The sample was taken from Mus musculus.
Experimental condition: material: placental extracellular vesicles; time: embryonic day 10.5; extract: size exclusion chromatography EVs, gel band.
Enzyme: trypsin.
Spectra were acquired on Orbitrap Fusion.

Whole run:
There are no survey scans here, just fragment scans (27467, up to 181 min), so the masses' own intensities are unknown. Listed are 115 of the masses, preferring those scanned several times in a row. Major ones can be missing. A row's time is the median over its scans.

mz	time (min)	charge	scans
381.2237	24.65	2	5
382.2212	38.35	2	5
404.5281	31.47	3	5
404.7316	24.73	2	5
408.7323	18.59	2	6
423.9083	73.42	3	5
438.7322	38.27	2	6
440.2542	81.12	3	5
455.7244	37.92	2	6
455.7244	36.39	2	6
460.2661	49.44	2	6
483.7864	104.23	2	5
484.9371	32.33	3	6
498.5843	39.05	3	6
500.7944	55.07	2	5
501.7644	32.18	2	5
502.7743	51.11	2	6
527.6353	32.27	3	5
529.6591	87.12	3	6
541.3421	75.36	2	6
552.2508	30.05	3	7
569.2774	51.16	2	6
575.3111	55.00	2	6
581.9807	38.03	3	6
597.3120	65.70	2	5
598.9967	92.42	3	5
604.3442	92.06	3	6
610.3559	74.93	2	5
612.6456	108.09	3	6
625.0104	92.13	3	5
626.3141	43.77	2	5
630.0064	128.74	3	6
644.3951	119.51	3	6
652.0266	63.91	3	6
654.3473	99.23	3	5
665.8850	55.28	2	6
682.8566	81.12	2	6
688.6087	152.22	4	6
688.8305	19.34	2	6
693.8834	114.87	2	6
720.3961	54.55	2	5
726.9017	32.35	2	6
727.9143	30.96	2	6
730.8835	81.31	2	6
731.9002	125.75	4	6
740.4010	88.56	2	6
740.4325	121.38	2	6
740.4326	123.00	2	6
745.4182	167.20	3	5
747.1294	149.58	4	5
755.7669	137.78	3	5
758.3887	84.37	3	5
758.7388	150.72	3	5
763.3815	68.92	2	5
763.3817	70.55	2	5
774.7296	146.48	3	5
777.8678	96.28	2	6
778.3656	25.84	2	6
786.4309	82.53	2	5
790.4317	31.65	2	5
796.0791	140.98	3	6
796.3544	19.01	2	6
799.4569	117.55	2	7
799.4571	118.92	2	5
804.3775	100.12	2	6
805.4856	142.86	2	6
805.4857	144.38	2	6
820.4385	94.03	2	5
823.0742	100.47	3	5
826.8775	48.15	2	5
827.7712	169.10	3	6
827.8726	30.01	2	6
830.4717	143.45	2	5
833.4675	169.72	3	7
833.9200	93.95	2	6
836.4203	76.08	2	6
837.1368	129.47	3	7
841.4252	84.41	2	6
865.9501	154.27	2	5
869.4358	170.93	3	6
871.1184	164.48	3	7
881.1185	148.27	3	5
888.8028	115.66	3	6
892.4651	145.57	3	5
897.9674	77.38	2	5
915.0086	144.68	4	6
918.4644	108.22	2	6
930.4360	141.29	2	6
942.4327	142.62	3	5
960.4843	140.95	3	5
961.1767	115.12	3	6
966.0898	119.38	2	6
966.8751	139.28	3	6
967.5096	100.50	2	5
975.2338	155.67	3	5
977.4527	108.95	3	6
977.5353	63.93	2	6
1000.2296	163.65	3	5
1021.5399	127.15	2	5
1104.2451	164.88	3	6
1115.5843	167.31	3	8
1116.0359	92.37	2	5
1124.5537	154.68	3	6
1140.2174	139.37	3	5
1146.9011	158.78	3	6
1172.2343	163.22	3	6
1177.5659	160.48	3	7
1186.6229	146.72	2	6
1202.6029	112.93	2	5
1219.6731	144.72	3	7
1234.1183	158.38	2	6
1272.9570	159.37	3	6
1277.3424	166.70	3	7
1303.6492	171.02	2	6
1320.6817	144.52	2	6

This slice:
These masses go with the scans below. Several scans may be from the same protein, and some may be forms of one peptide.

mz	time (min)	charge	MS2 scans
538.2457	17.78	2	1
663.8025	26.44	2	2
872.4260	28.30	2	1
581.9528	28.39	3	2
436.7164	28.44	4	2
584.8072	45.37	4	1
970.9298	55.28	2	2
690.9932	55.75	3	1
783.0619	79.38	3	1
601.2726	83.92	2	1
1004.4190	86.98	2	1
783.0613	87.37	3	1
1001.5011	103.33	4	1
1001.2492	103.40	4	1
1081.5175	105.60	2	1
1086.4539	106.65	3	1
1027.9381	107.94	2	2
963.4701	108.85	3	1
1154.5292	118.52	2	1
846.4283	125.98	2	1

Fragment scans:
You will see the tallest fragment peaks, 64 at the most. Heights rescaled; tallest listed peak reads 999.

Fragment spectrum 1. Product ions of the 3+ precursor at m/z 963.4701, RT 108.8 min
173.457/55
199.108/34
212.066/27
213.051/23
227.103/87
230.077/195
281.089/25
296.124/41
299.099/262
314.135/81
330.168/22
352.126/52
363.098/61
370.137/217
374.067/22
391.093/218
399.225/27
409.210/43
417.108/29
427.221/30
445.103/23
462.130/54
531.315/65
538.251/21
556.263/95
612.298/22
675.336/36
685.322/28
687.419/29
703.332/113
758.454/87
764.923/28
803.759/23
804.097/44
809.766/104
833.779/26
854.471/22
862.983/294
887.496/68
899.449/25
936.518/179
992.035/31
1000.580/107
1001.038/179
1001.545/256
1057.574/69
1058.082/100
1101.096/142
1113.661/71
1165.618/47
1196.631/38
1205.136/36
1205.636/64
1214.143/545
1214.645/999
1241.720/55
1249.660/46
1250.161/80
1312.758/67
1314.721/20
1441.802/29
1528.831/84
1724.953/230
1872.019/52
Fragment matches:
- y5, 531.315
- y6 +R, 687.419
- y7 +A, 758.454
- y8 +E, 887.496
- y9 +L, 1000.580
- y10 +I, 1113.661
- y11 +Q, 1241.720
- y12 +A, 1312.758
- y13 +E, 1441.802
- y14 +S, 1528.831
- y14++, 764.923
- y16 +PV, 1724.953
- y16++, 862.983
- y17 +F, 1872.019
- y17++, 936.518
- y18++ +E, 1001.038
- y19++ +I, 1057.574
- y20++ +S, 1101.096
- y21++ +E, 1165.618
- y22++ +P, 1214.143
- y23++ +A, 1249.660
- b2 +DN, 230.077
- b3 +C[+58.0055], 391.093
- b4 +A, 462.130
- y16-NH3++, 854.471
- y18-H2O++, 992.035
- y22-H2O++, 1205.136
- y22-NH3++, 1205.636
- b2-H2O, 212.066
- b2-NH3, 213.051
- b3-NH3, 374.067
- b4-NH3, 445.103
- a3, 363.098
- internal PE-CO, 199.108
- internal PE, 227.103
- internal PES-H2O, 296.124
- internal PES, 314.135
- internal ESI, 330.168
- internal PESI, 427.221
- internal PESIE, 556.263
- internal PVSEAQ, 612.298
- internal PESIEF, 703.332
- y18++ isotope, 1001.545
- y19++ isotope, 1058.082
- y22++ isotope, 1214.645
- y23++ isotope, 1250.161
Best hit: DNC[+58.0055]APESIEFPVSEAQILEARPLSSK (0.90)

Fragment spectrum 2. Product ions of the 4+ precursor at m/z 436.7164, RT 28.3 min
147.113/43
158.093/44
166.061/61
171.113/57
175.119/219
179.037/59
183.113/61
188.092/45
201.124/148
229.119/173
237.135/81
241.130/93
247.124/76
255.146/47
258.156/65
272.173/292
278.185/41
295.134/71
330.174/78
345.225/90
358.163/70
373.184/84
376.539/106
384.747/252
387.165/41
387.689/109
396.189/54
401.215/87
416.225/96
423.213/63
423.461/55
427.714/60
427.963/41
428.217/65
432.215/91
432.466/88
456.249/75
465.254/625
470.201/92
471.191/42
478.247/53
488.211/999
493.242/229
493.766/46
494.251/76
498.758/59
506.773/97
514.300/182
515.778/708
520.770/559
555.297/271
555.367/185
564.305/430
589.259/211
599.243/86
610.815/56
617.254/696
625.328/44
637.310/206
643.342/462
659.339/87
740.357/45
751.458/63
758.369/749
Fragment matches:
- y1 +R, 175.119
- y3 +GI, 345.225
- y5 +PL, 555.367
- y5++, 278.185
- y7++ +GR, 384.747
- y8++ +C[+58.0055], 465.254
- y9++ +T, 515.778
- y10++ +P, 564.305
- y10+++, 376.539
- b2 +TR, 258.156
- b3 +D, 373.184
- b4 +D, 488.211
- b5 +E, 617.254
- y1-NH3, 158.093
- y7-NH3, 751.458
- y9-H2O++, 506.773
- y10-H2O++, 555.297
- b2-NH3, 241.130
- b4-H2O, 470.201
- b5-H2O, 599.243
- a5, 589.259
- precursor-H2O++++, 432.215
- precursor-NH3++++, 432.466
- internal LG, 171.113
- internal RDD, 387.165
Best hit: TRDDEPTC[+58.0055]GRPLGIR (0.90)

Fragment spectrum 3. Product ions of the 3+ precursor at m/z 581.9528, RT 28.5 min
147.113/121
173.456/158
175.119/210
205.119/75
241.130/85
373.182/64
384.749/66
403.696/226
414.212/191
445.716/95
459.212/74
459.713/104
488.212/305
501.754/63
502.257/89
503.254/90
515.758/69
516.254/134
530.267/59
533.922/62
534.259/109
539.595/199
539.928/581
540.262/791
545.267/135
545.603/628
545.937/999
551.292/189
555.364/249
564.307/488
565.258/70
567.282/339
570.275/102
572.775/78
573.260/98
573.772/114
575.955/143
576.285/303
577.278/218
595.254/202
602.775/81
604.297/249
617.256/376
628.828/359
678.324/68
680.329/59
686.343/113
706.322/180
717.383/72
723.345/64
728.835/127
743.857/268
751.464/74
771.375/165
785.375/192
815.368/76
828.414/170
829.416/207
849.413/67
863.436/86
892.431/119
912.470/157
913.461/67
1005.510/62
Same neutral mass as scan 2, in a different charge state and at about the same time. The peaks in common include scan 2's b3, b4, b5, y1, y5, y7++ and y10++.
Fragment matches:
- y1 +R, 175.119
- y5, 555.364
- y7++ +GR, 384.749
- y10++ +PTC[+58.0055], 564.307
- y11++ +E, 628.828
- y12++ +D, 686.343
- y13++ +D, 743.857
- b3 +TRD, 373.182
- b4 +D, 488.212
- b5 +E, 617.256
- b10++, 595.254
- b13++ +PLG, 728.835
- b14++ +I, 785.375
- y7-NH3, 751.464
- y8-NH3, 912.470
- b2-NH3, 241.130
- precursor-H2O+++, 575.955
- precursor-NH3+++, 576.285
- y8-NH3 isotope, 913.461
Best hit: TRDDEPTC[+58.0055]GRPLGIR (0.90)

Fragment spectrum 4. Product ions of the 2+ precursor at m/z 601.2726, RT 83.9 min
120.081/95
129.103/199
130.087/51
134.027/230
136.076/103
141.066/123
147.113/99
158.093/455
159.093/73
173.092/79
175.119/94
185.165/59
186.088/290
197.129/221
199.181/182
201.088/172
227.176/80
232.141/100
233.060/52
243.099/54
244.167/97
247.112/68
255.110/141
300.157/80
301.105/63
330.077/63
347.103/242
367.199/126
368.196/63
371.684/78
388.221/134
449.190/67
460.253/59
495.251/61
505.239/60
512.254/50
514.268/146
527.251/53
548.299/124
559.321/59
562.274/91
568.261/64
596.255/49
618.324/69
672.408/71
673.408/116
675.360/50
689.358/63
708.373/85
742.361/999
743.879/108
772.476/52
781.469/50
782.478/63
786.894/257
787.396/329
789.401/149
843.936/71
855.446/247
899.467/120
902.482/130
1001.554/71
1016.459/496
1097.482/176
Fragment matches:
- y1 +K, 147.113
- y3 +GY, 367.199
- y4 +F, 514.268
- y6 +PM, 742.361
- y6++, 371.684
- y7 +L, 855.446
- y8 +C[+58.0055], 1016.459
- b2 +NA, 186.088
- b3 +C[+58.0055], 347.103
- y1-H2O, 129.103
- y1-NH3, 130.087
- b3-NH3, 330.077
- a2, 158.093
- internal AC[+58.0055], 233.060
- internal PMFGY, 596.255
- imm. F, 120.081
- imm. Y, 136.076
- y3 isotope, 368.196
Best hit: NAC[+58.0055]LPMFGYK (0.90)

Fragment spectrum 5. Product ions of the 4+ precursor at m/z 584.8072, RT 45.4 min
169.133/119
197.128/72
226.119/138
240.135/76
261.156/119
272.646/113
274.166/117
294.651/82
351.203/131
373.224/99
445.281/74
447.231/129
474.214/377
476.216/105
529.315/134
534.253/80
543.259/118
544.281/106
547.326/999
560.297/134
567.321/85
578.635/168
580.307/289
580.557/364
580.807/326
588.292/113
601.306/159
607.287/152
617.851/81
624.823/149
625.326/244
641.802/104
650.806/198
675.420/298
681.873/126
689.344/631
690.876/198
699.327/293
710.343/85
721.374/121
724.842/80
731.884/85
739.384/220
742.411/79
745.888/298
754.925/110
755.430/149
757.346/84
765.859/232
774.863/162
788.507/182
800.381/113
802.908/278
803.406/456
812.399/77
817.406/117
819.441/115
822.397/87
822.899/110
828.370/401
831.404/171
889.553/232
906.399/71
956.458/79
Fragment matches:
- y3 +GFK, 351.203
- y5 +PV, 547.326
- y5++, 274.166
- y6 +K, 675.420
- y7 +I, 788.507
- y8 +T, 889.553
- y8++, 445.281
- y12++, 690.876
- y13++ +K, 754.925
- b4, 474.214
- b6 +PQ, 699.327
- b7 +E, 828.370
- b8 +K, 956.458
- b9++ +E, 543.259
- b10++ +Q, 607.287
- b11++ +S, 650.806
- b13++ +FT, 774.863
- b14++ +I, 831.404
- y11-NH3++, 617.851
- y12-H2O++, 681.873
- b9-H2O++, 534.253
- b11-H2O++, 641.802
- b13-H2O++, 765.859
- b14-H2O++, 822.397
- a7, 800.381
- precursor-H2O++++, 580.307
- precursor-NH3++++, 580.557
- internal PV-CO, 169.133
- internal PV, 197.128
- internal PQ, 226.119
- precursor-NH3++++ isotope, 580.807
- y13++ isotope, 755.430
- b14-H2O++ isotope, 822.899
Best hit: VRGC[+58.0055]PQEKEQSFTIKPVGFK (0.90)

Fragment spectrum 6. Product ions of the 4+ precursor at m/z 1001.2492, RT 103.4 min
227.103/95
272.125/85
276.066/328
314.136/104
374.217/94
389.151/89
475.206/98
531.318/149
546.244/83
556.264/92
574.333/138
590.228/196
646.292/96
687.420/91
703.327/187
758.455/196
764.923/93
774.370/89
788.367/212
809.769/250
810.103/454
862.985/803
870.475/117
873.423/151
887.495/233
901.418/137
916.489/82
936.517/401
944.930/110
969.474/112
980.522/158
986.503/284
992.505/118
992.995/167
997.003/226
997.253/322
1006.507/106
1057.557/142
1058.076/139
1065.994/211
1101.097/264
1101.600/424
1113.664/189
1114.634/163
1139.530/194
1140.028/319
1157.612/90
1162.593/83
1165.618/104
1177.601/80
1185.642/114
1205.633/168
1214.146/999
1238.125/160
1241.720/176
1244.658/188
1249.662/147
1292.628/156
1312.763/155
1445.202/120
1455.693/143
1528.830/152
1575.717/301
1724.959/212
Against scan 1, the neutral mass is about 1113.58 Da heavier. Recurring here: scan 1's y14++, y16, y16++, y17++, y20++, y21++, y22++ and y23++. Shifted by that mass: that scan's b4 to 1575.717 (b13 here).
Fragment matches:
- y5, 531.318
- y6 +R, 687.420
- y7 +A, 758.455
- y8 +E, 887.495
- y10 +IL, 1113.664
- y11 +Q, 1241.720
- y12 +A, 1312.763
- y14 +SE, 1528.830
- y14++, 764.923
- y16 +PV, 1724.959
- y16++, 862.985
- y17++ +F, 936.517
- y20++ +SIE, 1101.097
- y21++ +E, 1165.618
- y22++ +P, 1214.146
- y22+++, 809.769
- y23++ +A, 1249.662
- y31+++, 1162.593
- b2 +C[+58.0055]N, 276.066
- b3 +L, 389.151
- b5 +KE, 646.292
- b7 +NL, 873.423
- b8 +L, 986.503
- b13, 1575.717
- b13++, 788.367
- b15++ +PE, 901.418
- b16++ +S, 944.930
- b18++ +IE, 1065.994
- b19++ +F, 1139.530
- y8-NH3, 870.475
- y22-NH3++, 1205.633
- b8-NH3, 969.474
- precursor-NH3++++, 997.003
- internal PE, 227.103
- internal PES, 314.136
- internal PESIE, 556.264
- internal PESIEF, 703.327
- y22+++ isotope, 810.103
- precursor-NH3++++ isotope, 997.253
- y20++ isotope, 1101.600
- b19++ isotope, 1140.028
Best hit: C[+58.0055]NLKENLLKDNC[+58.0055]APESIEFPVSEAQILEARPLSSK (0.90)

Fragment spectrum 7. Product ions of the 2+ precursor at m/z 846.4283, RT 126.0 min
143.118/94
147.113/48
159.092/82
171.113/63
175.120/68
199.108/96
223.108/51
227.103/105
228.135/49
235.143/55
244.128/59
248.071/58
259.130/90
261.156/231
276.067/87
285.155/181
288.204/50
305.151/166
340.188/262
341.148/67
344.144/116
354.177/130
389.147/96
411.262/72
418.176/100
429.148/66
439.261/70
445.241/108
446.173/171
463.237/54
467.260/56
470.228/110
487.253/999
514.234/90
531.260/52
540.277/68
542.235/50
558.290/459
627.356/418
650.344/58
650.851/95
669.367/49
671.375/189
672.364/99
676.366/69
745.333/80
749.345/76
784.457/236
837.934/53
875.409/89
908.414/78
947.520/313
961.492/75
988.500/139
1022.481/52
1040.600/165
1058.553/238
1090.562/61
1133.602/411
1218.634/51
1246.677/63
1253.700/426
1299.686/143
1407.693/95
Fragment matches:
- y1 +K, 147.113
- y2 +N, 261.156
- y4 +PE, 487.253
- y5 +A, 558.290
- y6 +I, 671.375
- y7 +I, 784.457
- y8 +Y, 947.520
- y9 +W, 1133.602
- y10 +I, 1246.677
- y11 +C[+58.0055], 1407.693
- b2 +GL, 171.113
- b3 +N, 285.155
- b4 +C[+58.0055], 446.173
- b6 +IW, 745.333
- y2-NH3, 244.128
- y4-NH3, 470.228
- y5-H2O, 540.277
- b4-NH3, 429.148
- b5-NH3, 542.235
- a2, 143.118
- a4, 418.176
- internal PE-CO, 199.108
- internal PE, 227.103
- internal LN, 228.135
- internal NC[+58.0055]-CO, 248.071
- internal NC[+58.0055], 276.067
- internal PEN, 341.148
- internal LNC[+58.0055], 389.147
- internal IWY, 463.237
- imm. W, 159.092
Best hit: GLNC[+58.0055]IWYIIAPENK (0.90)

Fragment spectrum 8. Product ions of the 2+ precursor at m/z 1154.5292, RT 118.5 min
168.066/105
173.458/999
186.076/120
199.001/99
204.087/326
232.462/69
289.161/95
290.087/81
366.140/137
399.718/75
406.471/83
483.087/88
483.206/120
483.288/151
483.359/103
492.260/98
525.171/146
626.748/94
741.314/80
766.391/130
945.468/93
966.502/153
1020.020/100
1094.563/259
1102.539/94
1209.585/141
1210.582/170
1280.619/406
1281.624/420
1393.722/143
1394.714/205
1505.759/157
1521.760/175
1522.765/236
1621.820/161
Fragment matches:
- y3 +GGR, 289.161
- y7, 766.391
- y9 +SI, 966.502
- y11 +GA, 1094.563
- y12 +D, 1209.585
- y13 +A, 1280.619
- y14 +I, 1393.722
- y15 +Q, 1521.760
- b4, 525.171
- y12 isotope, 1210.582
- y13 isotope, 1281.624
- y14 isotope, 1394.714
- y15 isotope, 1522.765
Best hit: C[+58.0055]TFDYVQIADGASINSYLGGR (0.90)

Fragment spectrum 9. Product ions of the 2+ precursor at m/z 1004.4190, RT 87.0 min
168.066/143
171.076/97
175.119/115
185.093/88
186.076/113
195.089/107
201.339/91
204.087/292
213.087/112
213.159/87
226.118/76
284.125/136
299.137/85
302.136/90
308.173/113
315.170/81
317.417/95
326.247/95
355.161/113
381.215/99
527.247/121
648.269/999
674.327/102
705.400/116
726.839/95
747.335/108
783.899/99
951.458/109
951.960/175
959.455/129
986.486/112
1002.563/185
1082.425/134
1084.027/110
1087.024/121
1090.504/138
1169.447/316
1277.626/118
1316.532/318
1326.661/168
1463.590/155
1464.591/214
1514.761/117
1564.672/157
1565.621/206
Fragment matches:
- y6, 648.269
- y7 +V, 747.335
- y10 +SSC[+58.0055], 1082.425
- y11 +S, 1169.447
- y12 +F, 1316.532
- y13 +F, 1463.590
- y14 +T, 1564.672
- b3 +ETA, 302.136
- b2-H2O, 213.087
- b3-H2O, 284.125
- b4-H2O, 355.161
- b6-H2O, 527.247
- b7-H2O, 674.327
- internal TAAA, 315.170
- y13 isotope, 1464.591
Best hit: ETAAATFFSSSC[+58.0055]VPC[+58.0055]ADGK (0.90)

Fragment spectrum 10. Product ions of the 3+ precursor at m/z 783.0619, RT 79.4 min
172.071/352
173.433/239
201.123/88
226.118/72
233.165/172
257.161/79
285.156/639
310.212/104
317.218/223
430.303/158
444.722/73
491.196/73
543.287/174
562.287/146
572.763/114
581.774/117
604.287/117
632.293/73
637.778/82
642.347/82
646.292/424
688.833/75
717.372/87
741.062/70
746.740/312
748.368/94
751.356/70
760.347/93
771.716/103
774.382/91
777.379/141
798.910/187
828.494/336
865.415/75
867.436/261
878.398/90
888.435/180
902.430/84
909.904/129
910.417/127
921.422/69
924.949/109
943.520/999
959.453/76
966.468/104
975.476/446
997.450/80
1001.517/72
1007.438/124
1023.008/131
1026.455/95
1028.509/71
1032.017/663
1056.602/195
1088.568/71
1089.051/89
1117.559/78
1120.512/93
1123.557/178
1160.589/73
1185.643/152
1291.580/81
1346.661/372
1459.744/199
Fragment matches:
- y3 +GLK, 317.218
- y4 +I, 430.303
- y8, 828.494
- y9 +N[+0.9840], 943.520
- y10 +I, 1056.602
- y11 +E, 1185.643
- y12 +C[+58.0055], 1346.661
- y13 +I, 1459.744
- y14++ +H, 798.910
- y15++ +H, 867.436
- y16++ +D, 924.949
- y17++ +T, 975.476
- y18++ +L, 1032.017
- y19++ +L, 1088.568
- b2 +NG, 172.071
- b3 +L, 285.156
- b8, 888.435
- b8++, 444.722
- b9 +I, 1001.517
- b10++ +C[+58.0055], 581.774
- b11 +E, 1291.580
- b11++, 646.292
- b13++ +IN[+0.9840], 760.347
- b16++ +GQN, 909.904
- b17++ +V, 959.453
- y17-H2O++, 966.468
- y18-H2O++, 1023.008
- b10-H2O++, 572.763
- b11-NH3++, 637.778
- a3, 257.161
- precursor-NH3+++, 777.379
- internal TDHH, 491.196
- b16++ isotope, 910.417
Best hit: NGLLTDHHIC[+58.0055]EIN[+0.9840]GQNVIGLK (0.90)

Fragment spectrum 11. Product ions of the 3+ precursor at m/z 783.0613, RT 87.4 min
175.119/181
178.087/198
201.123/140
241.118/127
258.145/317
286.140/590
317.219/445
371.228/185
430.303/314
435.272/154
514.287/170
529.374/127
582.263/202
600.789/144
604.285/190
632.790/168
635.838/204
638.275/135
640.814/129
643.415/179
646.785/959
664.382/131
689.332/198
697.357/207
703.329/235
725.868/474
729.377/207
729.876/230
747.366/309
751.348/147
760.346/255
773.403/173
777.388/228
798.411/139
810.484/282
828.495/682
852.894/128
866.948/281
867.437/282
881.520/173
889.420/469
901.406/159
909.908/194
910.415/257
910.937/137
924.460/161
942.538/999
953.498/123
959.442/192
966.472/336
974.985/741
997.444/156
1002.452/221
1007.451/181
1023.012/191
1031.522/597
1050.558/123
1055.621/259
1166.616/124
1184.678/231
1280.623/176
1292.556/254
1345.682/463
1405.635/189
The same precursor as scan 10, but 8 min later. A modification may sit on another residue here, which would move the fragments between the two sites. The peaks in common include that scan's b13++, b16++, b17++, y3, y4 and y8.
Fragment matches:
- y3 +GLK, 317.219
- y4 +I, 430.303
- y5 +V, 529.374
- y6 +N, 643.415
- y8 +GQ, 828.495
- y9 +N, 942.538
- y10 +I, 1055.621
- y11 +E, 1184.678
- y12 +C[+58.0055], 1345.682
- y13++ +I, 729.876
- y14++ +H, 798.411
- y15++ +H, 866.948
- y16++ +D, 924.460
- y17++ +T, 974.985
- y18++ +L, 1031.522
- b3 +N[+0.9840]GL, 286.140
- b8, 889.420
- b10++ +IC[+58.0055], 582.263
- b11 +E, 1292.556
- b11++, 646.785
- b12 +I, 1405.635
- b12++, 703.329
- b13++ +N, 760.346
- b15++ +GQ, 852.894
- b16++ +N, 909.908
- b17++ +V, 959.442
- y17-NH3++, 966.472
- y18-NH3++, 1023.012
- b11-NH3++, 638.275
- b13-H2O++, 751.348
- b16-NH3++, 901.406
- a3, 258.145
- precursor-NH3+++, 777.388
- y15++ isotope, 867.437
- b16++ isotope, 910.415
Best hit: N[+0.9840]GLLTDHHIC[+58.0055]EINGQNVIGLK (0.85)

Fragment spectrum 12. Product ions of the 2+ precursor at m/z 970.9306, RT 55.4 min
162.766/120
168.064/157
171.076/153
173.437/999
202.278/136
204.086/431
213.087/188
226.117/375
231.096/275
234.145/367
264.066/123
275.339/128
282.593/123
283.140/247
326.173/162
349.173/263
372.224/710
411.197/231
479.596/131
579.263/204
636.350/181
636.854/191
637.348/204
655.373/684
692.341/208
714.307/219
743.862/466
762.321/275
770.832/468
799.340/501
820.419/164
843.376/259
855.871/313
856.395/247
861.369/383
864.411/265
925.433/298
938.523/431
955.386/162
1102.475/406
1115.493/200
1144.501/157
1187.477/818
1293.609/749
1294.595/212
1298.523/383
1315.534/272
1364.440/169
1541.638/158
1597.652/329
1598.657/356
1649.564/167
Fragment matches:
- y2 +SK, 234.145
- y3 +D, 349.173
- y5 +TE, 579.263
- y6 +L, 692.341
- y11, 1187.477
- y12 +Q, 1315.534
- y14++ +PQ, 770.832
- y15 +G, 1597.652
- y15++, 799.340
- y16++ +I, 855.871
- b2 +ET, 231.096
- y12-NH3, 1298.523
- y14-NH3++, 762.321
- b2-H2O, 213.087
- b3-H2O, 326.173
- b9-NH3, 955.386
- internal GPQ, 283.140
- internal GPQQ, 411.197
- y15 isotope, 1598.657
Best hit: ETIGPQQGC[+58.0055]GGYLTEDSK (0.90)

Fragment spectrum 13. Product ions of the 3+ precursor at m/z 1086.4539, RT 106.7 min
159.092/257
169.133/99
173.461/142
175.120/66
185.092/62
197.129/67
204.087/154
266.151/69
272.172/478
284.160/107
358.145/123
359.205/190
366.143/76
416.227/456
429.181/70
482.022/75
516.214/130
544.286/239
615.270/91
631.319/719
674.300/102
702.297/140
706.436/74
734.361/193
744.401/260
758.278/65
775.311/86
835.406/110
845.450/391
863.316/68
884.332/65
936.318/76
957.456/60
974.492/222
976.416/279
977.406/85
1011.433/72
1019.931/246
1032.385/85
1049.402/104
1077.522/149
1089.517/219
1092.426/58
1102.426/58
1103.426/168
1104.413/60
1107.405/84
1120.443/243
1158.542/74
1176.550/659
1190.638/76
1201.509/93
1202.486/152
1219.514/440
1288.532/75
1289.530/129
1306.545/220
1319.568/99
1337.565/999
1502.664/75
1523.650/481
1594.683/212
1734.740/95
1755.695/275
Fragment matches:
- y1 +R, 175.120
- y2 +P, 272.172
- y3 +S, 359.205
- y4 +G, 416.227
- y5 +Q, 544.286
- y6 +S, 631.319
- y7 +L, 744.401
- y8 +T, 845.450
- y9 +E, 974.492
- y10 +D, 1089.517
- y11 +S, 1176.550
- y12 +C[+58.0055], 1337.565
- y13 +W, 1523.650
- y14 +A, 1594.683
- y15 +C[+58.0055], 1755.695
- y17++ +PV, 976.416
- y18++ +S, 1019.931
- b7, 775.311
- b8 +C[+58.0055], 936.318
- b9 +L, 1049.402
- b10 +A, 1120.443
- b11 +V, 1219.514
- b12 +S, 1306.545
- b14 +PV, 1502.664
- y11-H2O, 1158.542
- y12-H2O, 1319.568
- b7-NH3, 758.278
- b9-NH3, 1032.385
- b10-H2O, 1102.426
- b10-NH3, 1103.426
- b11-H2O, 1201.509
- b11-NH3, 1202.486
- b12-H2O, 1288.532
- b12-NH3, 1289.530
- internal PV-CO, 169.133
- internal SP, 185.092
- internal PV, 197.129
- internal VSP-H2O, 266.151
- internal VSP, 284.160
- internal PVC[+58.0055], 358.145
- internal PVC[+58.0055]A, 429.181
- internal PVC[+58.0055]AW, 615.270
- imm. W, 159.092
- b10-NH3 isotope, 1104.413
Best hit: GVNSC[+58.0055]QQC[+58.0055]LAVSPVC[+58.0055]AWC[+58.0055]SDETLSQGSPR (0.90)

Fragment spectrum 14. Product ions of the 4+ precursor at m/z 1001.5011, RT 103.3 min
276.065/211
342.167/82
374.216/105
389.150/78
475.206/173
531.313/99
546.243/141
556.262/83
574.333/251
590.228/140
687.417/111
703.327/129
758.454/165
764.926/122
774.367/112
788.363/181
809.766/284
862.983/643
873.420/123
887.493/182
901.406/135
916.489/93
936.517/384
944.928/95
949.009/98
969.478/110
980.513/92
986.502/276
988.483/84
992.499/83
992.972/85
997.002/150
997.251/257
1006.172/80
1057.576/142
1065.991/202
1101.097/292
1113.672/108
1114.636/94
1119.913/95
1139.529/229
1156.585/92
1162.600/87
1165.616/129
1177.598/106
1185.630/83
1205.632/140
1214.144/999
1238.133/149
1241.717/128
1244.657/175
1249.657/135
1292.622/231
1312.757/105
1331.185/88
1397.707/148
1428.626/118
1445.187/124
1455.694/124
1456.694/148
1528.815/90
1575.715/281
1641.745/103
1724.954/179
Fragment matches:
- y5, 531.313
- y6 +R, 687.417
- y7 +A, 758.454
- y8 +E, 887.493
- y10 +IL, 1113.672
- y11 +Q, 1241.717
- y12 +A, 1312.757
- y14 +SE, 1528.815
- y14++, 764.926
- y16 +PV, 1724.954
- y16++, 862.983
- y17++ +F, 936.517
- y19++ +IE, 1057.576
- y20++ +S, 1101.097
- y21++ +E, 1165.616
- y22++ +P, 1214.144
- y22+++, 809.766
- y23++ +A, 1249.657
- y27+++, 1006.172
- y31+++, 1162.600
- b2 +C[+58.0055]N, 276.065
- b3 +L, 389.150
- b7, 873.420
- b8 +L, 986.502
- b13, 1575.715
- b13++, 788.363
- b15++ +PE, 901.406
- b16++ +S, 944.928
- b18++ +IE, 1065.991
- b19++ +F, 1139.529
- b25++, 1445.187
- y22-NH3++, 1205.632
- b8-NH3, 969.478
- precursor-NH3++++, 997.002
- internal PESIE, 556.262
- internal PESIEF, 703.327
- precursor-NH3++++ isotope, 997.251
Best hit: C[+58.0055]NLKENLLKDNC[+58.0055]APESIEFPVSEAQILEARPLSSK with an M+1 precursor (0.90)

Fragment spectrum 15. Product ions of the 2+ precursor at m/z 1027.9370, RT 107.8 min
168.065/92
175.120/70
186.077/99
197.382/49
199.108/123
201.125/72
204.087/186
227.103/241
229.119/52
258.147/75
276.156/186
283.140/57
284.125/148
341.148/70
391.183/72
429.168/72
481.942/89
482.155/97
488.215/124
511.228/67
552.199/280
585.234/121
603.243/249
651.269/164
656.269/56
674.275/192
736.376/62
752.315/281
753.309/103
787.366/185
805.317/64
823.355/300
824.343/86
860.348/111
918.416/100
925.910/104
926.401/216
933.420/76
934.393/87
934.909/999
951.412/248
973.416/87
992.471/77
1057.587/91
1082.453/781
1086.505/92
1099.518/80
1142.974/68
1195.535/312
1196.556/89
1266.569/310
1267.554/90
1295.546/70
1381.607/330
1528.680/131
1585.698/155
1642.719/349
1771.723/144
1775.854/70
Fragment matches:
- y2 +EK, 276.156
- y3 +D, 391.183
- y4 +C[+58.0055], 552.199
- y5 +V, 651.269
- y6 +T, 752.315
- y7 +A, 823.355
- y8 +Q, 951.412
- y9 +M, 1082.453
- y10 +I, 1195.535
- y11 +A, 1266.569
- y12 +D, 1381.607
- y13 +F, 1528.680
- y14 +G, 1585.698
- y15 +G, 1642.719
- y17++ +PE, 934.909
- b3 +DAP, 284.125
- b7, 674.275
- b9 +DA, 860.348
- b10 +I, 973.416
- y2-H2O, 258.147
- y8-NH3, 934.393
- y17-H2O++, 925.910
- y17-NH3++, 926.401
- b7-H2O, 656.269
- internal PE-CO, 199.108
- internal TV, 201.125
- internal PE, 227.103
- internal PEGG, 341.148
- internal PEGGF, 488.215
- internal PEGGFD, 603.243
- y6 isotope, 753.309
- y10 isotope, 1196.556
- y11 isotope, 1267.554
Best hit: DAPEGGFDAIMQATVC[+58.0055]DEK (0.90)

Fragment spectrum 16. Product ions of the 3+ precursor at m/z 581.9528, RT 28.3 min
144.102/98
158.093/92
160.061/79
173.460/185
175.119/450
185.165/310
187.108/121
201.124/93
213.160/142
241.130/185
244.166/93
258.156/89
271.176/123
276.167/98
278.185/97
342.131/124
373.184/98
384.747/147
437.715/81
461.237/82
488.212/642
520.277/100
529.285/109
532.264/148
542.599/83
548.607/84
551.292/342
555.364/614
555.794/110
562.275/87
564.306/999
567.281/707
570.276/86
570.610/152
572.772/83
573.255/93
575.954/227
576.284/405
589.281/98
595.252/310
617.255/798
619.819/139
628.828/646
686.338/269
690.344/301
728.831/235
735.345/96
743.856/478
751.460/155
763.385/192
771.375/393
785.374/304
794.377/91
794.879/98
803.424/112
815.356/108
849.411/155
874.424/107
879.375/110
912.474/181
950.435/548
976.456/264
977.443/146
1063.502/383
Same precursor as scan 3 and at about the same time. The peaks in common include scan 3's b14++, y1, y5, y7++, y10++, y11++, y12++ and y13++.
Fragment matches:
- y1 +R, 175.119
- y5, 555.364
- y5++, 278.185
- y7++ +GR, 384.747
- y10++ +PTC[+58.0055], 564.306
- y11++ +E, 628.828
- y12++ +D, 686.338
- y13++ +D, 743.856
- b2 +TR, 258.156
- b3 +D, 373.184
- b4 +D, 488.212
- b5 +E, 617.255
- b7 +PT, 815.356
- b10++ +C[+58.0055]GR, 595.252
- b13++ +PLG, 728.831
- b14++ +I, 785.374
- y1-NH3, 158.093
- y2-NH3, 271.176
- y7-NH3, 751.460
- y8-NH3, 912.474
- y10-NH3++, 555.794
- y11-H2O++, 619.819
- y13-NH3++, 735.345
- b2-NH3, 241.130
- precursor-H2O+++, 575.954
- precursor-NH3+++, 576.284
- internal DEP, 342.131
- internal PTC[+58.0055]GR, 573.255
Best hit: TRDDEPTC[+58.0055]GRPLGIR (0.90)

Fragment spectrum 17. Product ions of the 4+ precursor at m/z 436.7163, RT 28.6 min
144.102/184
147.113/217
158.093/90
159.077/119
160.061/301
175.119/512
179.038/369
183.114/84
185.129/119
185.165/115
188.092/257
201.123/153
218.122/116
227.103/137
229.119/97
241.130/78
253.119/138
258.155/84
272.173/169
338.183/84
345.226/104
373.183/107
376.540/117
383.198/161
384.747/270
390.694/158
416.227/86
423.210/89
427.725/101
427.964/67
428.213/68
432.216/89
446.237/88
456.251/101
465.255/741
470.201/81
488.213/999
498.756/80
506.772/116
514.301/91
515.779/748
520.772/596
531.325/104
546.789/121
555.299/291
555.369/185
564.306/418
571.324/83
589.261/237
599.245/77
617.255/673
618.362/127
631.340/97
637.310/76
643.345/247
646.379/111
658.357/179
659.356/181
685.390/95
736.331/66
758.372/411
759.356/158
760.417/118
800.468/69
The same precursor as scan 2 and at about the same time. Recurring here: scan 2's y1, y3, y5, y7++, y8++, y9++, y10++ and y10+++.
Fragment matches:
- y1 +R, 175.119
- y3 +GI, 345.226
- y5 +PL, 555.369
- y7++ +GR, 384.747
- y8++ +C[+58.0055], 465.255
- y9++ +T, 515.779
- y10++ +P, 564.306
- y10+++, 376.540
- b2 +TR, 258.155
- b3 +D, 373.183
- b4 +D, 488.213
- b5 +E, 617.255
- y1-NH3, 158.093
- y9-H2O++, 506.772
- y10-H2O++, 555.299
- b2-NH3, 241.130
- b4-H2O, 470.201
- b5-H2O, 599.245
- a5, 589.261
- precursor-H2O++++, 432.216
- internal EP, 227.103
Best hit: TRDDEPTC[+58.0055]GRPLGIR (0.90)

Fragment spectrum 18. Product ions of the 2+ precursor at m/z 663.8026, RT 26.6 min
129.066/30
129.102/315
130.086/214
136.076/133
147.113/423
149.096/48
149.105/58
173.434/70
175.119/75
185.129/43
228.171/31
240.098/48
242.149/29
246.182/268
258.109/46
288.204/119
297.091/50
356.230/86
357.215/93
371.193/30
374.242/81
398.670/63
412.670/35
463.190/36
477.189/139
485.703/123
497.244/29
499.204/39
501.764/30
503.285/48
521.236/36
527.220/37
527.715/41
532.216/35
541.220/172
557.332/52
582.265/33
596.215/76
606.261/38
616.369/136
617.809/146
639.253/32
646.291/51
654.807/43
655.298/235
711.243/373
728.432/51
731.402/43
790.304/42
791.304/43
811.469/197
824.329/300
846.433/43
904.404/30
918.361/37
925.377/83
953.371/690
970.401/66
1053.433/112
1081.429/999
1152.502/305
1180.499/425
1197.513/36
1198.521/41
Fragment matches:
- y1 +K, 147.113
- y2 +V, 246.182
- y3 +Q, 374.242
- y4 +E, 503.285
- y5 +I, 616.369
- y6 +D, 731.402
- y7 +D, 846.433
- y8++ +R, 501.764
- b4, 596.215
- b5 +D, 711.243
- b6 +I, 824.329
- b6++, 412.670
- b7 +E, 953.371
- b7++, 477.189
- b8 +Q, 1081.429
- b8++, 541.220
- b9 +V, 1180.499
- y1-H2O, 129.102
- y1-NH3, 130.086
- y2-H2O, 228.171
- y3-H2O, 356.230
- y3-NH3, 357.215
- b8-H2O++, 532.216
- a2, 297.091
- a7, 925.377
- a8, 1053.433
- a9, 1152.502
- precursor-H2O++, 654.807
- precursor-NH3++, 655.298
- internal EQ-H2O, 240.098
- internal EQ, 258.109
- internal IEQ, 371.193
- imm. Y, 136.076
Best hit: YC[+58.0055]RDDIEQVK (0.90)

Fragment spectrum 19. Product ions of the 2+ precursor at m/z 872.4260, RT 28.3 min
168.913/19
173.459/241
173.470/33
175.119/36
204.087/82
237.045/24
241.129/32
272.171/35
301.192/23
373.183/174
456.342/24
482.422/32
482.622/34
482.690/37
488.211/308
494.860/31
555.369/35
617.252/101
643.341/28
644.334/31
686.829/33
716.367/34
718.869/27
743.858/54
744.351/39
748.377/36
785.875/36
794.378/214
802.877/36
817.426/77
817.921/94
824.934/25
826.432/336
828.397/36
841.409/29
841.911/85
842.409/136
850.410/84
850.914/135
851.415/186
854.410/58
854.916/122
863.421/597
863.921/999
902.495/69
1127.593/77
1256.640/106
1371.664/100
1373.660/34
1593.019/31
The same neutral mass as scan 3, in a different charge state and at about the same time. Recurring here: scan 3's b3, b4, b5, y1, y5 and y13++.
Fragment matches:
- y1 +R, 175.119
- y5, 555.369
- y10, 1127.593
- y11 +E, 1256.640
- y12 +D, 1371.664
- y13++ +D, 743.858
- b3 +TRD, 373.183
- b4 +D, 488.211
- b5 +E, 617.252
- b2-NH3, 241.129
- precursor-H2O++, 863.421
- precursor-NH3++, 863.921
- y13++ isotope, 744.351
Best hit: TRDDEPTC[+58.0055]GRPLGIR (0.90)

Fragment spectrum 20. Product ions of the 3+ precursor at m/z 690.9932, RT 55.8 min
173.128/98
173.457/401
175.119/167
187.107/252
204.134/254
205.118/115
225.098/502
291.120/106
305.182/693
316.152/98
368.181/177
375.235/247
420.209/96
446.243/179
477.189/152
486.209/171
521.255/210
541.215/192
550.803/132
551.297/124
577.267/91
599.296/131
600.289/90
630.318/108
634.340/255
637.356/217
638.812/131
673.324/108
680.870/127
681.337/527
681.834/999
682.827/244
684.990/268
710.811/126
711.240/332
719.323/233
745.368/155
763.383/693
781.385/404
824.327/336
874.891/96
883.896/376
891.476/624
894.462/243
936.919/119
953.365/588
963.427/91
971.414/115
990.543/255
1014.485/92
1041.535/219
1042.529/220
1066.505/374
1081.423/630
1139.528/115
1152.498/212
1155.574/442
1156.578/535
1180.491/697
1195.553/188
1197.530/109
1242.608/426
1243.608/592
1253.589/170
Compared with scan 18, this peptide measures about 744.37 Da heavier. Shared peaks include that scan's b5, b6, b7, b7++, b8, b8++ and b9. Shifted by that mass: that scan's y1 to 891.476 (y8 here), y2 to 990.543 (y9 here).
Fragment matches:
- y2 +GK, 204.134
- y3 +T, 305.182
- y4 +D, 420.209
- y5 +T, 521.255
- y6 +L, 634.340
- y7 +E, 763.383
- y8 +K, 891.476
- y8++, 446.243
- y9 +V, 990.543
- y12++ +IEQ, 680.870
- b5, 711.240
- b6 +I, 824.327
- b7 +E, 953.365
- b7++, 477.189
- b8 +Q, 1081.423
- b8++, 541.215
- b9 +V, 1180.491
- b11++ +KE, 719.323
- b14++ +LTD, 883.896
- y2-NH3, 187.107
- y7-H2O, 745.368
- y10-H2O++, 550.803
- y10-NH3++, 551.297
- b11-NH3++, 710.811
- b14-H2O++, 874.891
- a9, 1152.498
- precursor-H2O+++, 684.990
Best hit: YC[+58.0055]RDDIEQVKELTDTGK (0.90)

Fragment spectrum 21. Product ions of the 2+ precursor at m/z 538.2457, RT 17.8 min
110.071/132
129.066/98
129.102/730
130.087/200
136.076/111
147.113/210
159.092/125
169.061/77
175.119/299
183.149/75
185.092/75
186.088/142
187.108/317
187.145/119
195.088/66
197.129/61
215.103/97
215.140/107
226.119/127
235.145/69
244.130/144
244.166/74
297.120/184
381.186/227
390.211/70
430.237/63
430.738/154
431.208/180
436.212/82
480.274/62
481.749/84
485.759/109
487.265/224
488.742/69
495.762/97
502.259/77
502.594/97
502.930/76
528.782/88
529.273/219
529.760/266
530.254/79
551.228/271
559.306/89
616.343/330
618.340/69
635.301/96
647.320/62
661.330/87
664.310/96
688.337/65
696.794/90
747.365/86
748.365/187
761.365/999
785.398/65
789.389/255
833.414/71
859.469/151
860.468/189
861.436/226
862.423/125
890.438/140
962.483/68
Fragment matches:
- y1 +R, 175.119
- y3 +SQ, 390.211
- y4 +C[+58.0055], 551.228
- y5 +I, 664.310
- y6 +P, 761.365
- y6++, 381.186
- y7-H2O++, 436.212
- b2-H2O, 169.061
- b3-H2O, 297.120
Best hit: EGQPIC[+58.0055]SQR (0.90)

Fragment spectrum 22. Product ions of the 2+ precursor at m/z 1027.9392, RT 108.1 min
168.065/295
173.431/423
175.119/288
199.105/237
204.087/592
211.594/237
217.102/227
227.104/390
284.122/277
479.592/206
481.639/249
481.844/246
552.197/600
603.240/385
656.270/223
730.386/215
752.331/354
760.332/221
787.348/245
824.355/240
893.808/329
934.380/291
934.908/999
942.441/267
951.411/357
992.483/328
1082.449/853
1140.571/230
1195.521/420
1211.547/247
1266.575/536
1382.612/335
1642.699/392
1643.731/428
The same precursor as scan 15 and at about the same time. The peaks in common include that scan's b3, y4, y8, y9, y10, y11, y15 and y17++.
Fragment matches:
- y4, 552.197
- y8, 951.411
- y9 +M, 1082.449
- y10 +I, 1195.521
- y11 +A, 1266.575
- y15, 1642.699
- y17++ +PE, 934.908
- b3 +DAP, 284.122
- y8-NH3, 934.380
- b7-H2O, 656.270
- internal PE-CO, 199.105
- internal PE, 227.104
- internal PEGGFD, 603.240
Best hit: DAPEGGFDAIMQATVC[+58.0055]DEK (0.90)

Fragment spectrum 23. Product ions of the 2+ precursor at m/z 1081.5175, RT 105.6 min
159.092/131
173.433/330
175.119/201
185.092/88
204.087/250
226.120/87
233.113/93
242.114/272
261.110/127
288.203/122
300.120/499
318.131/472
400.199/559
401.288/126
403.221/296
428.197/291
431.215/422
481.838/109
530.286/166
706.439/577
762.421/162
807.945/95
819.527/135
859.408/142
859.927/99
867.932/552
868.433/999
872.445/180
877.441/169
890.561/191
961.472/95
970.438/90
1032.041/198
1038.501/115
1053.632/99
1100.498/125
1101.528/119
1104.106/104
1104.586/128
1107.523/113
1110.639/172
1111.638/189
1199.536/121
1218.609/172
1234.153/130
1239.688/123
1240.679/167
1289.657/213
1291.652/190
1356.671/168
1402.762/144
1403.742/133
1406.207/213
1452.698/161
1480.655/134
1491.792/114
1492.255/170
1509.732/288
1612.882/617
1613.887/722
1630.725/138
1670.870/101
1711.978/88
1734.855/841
Fragment matches:
- y1 +R, 175.119
- y2 +L, 288.203
- y3 +I, 401.288
- y6 +C[+58.0055]SI, 762.421
- y7 +D, 877.441
- y9 +NL, 1104.586
- y10 +N, 1218.609
- y11 +A, 1289.657
- y13 +GY, 1509.732
- y15 +PQ, 1734.855
- y15++, 867.932
- b2 +SP, 185.092
- b3 +G, 242.114
- b4 +W, 428.197
- a4, 400.199
- imm. W, 159.092
- y15++ isotope, 868.433
Best hit: SPGWPQGYANNLDC[+58.0055]SIILR (0.90)

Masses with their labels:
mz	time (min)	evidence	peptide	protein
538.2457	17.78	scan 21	EGQPIC[+58.0055]SQR	Itgb3
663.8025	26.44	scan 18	YC[+58.0055]RDDIEQVK	Itgb3
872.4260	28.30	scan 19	TRDDEPTC[+58.0055]GRPLGIR	Apmap
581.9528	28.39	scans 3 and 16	TRDDEPTC[+58.0055]GRPLGIR	Apmap
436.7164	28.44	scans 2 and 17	TRDDEPTC[+58.0055]GRPLGIR	Apmap
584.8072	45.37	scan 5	VRGC[+58.0055]PQEKEQSFTIKPVGFK	Itgb3
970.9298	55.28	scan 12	ETIGPQQGC[+58.0055]GGYLTEDSK	Cubn
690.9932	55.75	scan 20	YC[+58.0055]RDDIEQVKELTDTGK	Itgb3
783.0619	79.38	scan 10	NGLLTDHHIC[+58.0055]EIN[+0.9840]GQNVIGLK	Sdcbp
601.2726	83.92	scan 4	NAC[+58.0055]LPMFGYK	Itgb3
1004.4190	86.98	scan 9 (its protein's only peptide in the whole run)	ETAAATFFSSSC[+58.0055]VPC[+58.0055]ADGK	Inhca (rests on one peptide)
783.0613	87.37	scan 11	N[+0.9840]GLLTDHHIC[+58.0055]EINGQNVIGLK	Sdcbp
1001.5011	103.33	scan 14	C[+58.0055]NLKENLLKDNC[+58.0055]APESIEFPVSEAQILEARPLSSK with an M+1 precursor	Itgb3
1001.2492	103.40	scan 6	C[+58.0055]NLKENLLKDNC[+58.0055]APESIEFPVSEAQILEARPLSSK	Itgb3
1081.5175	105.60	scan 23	SPGWPQGYANNLDC[+58.0055]SIILR	Cubn
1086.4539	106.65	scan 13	GVNSC[+58.0055]QQC[+58.0055]LAVSPVC[+58.0055]AWC[+58.0055]SDETLSQGSPR	Itgb3
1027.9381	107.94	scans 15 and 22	DAPEGGFDAIMQATVC[+58.0055]DEK	Itgb3
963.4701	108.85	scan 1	DNC[+58.0055]APESIEFPVSEAQILEARPLSSK	Itgb3
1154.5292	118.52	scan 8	C[+58.0055]TFDYVQIADGASINSYLGGR	Cubn
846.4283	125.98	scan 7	GLNC[+58.0055]IWYIIAPENK	Cubn

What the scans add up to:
- Scans 1, 4, 5, 6, 13, 14, 15, 18, 20, 21 and 22: 9 peptides of Integrin beta-3 (Itgb3, O54890). These scans cover residues 34-97, 207-216, 242-260, 428-447, 515-523 and 659-675 of its 787 residues.
- Scans 7, 8, 12 and 23: 4 peptides of Cubilin (Cubn, Q9JLB4). These scans cover residues 3149-3166, 3182-3195, 3215-3235 and 3408-3426 of its 3623 residues.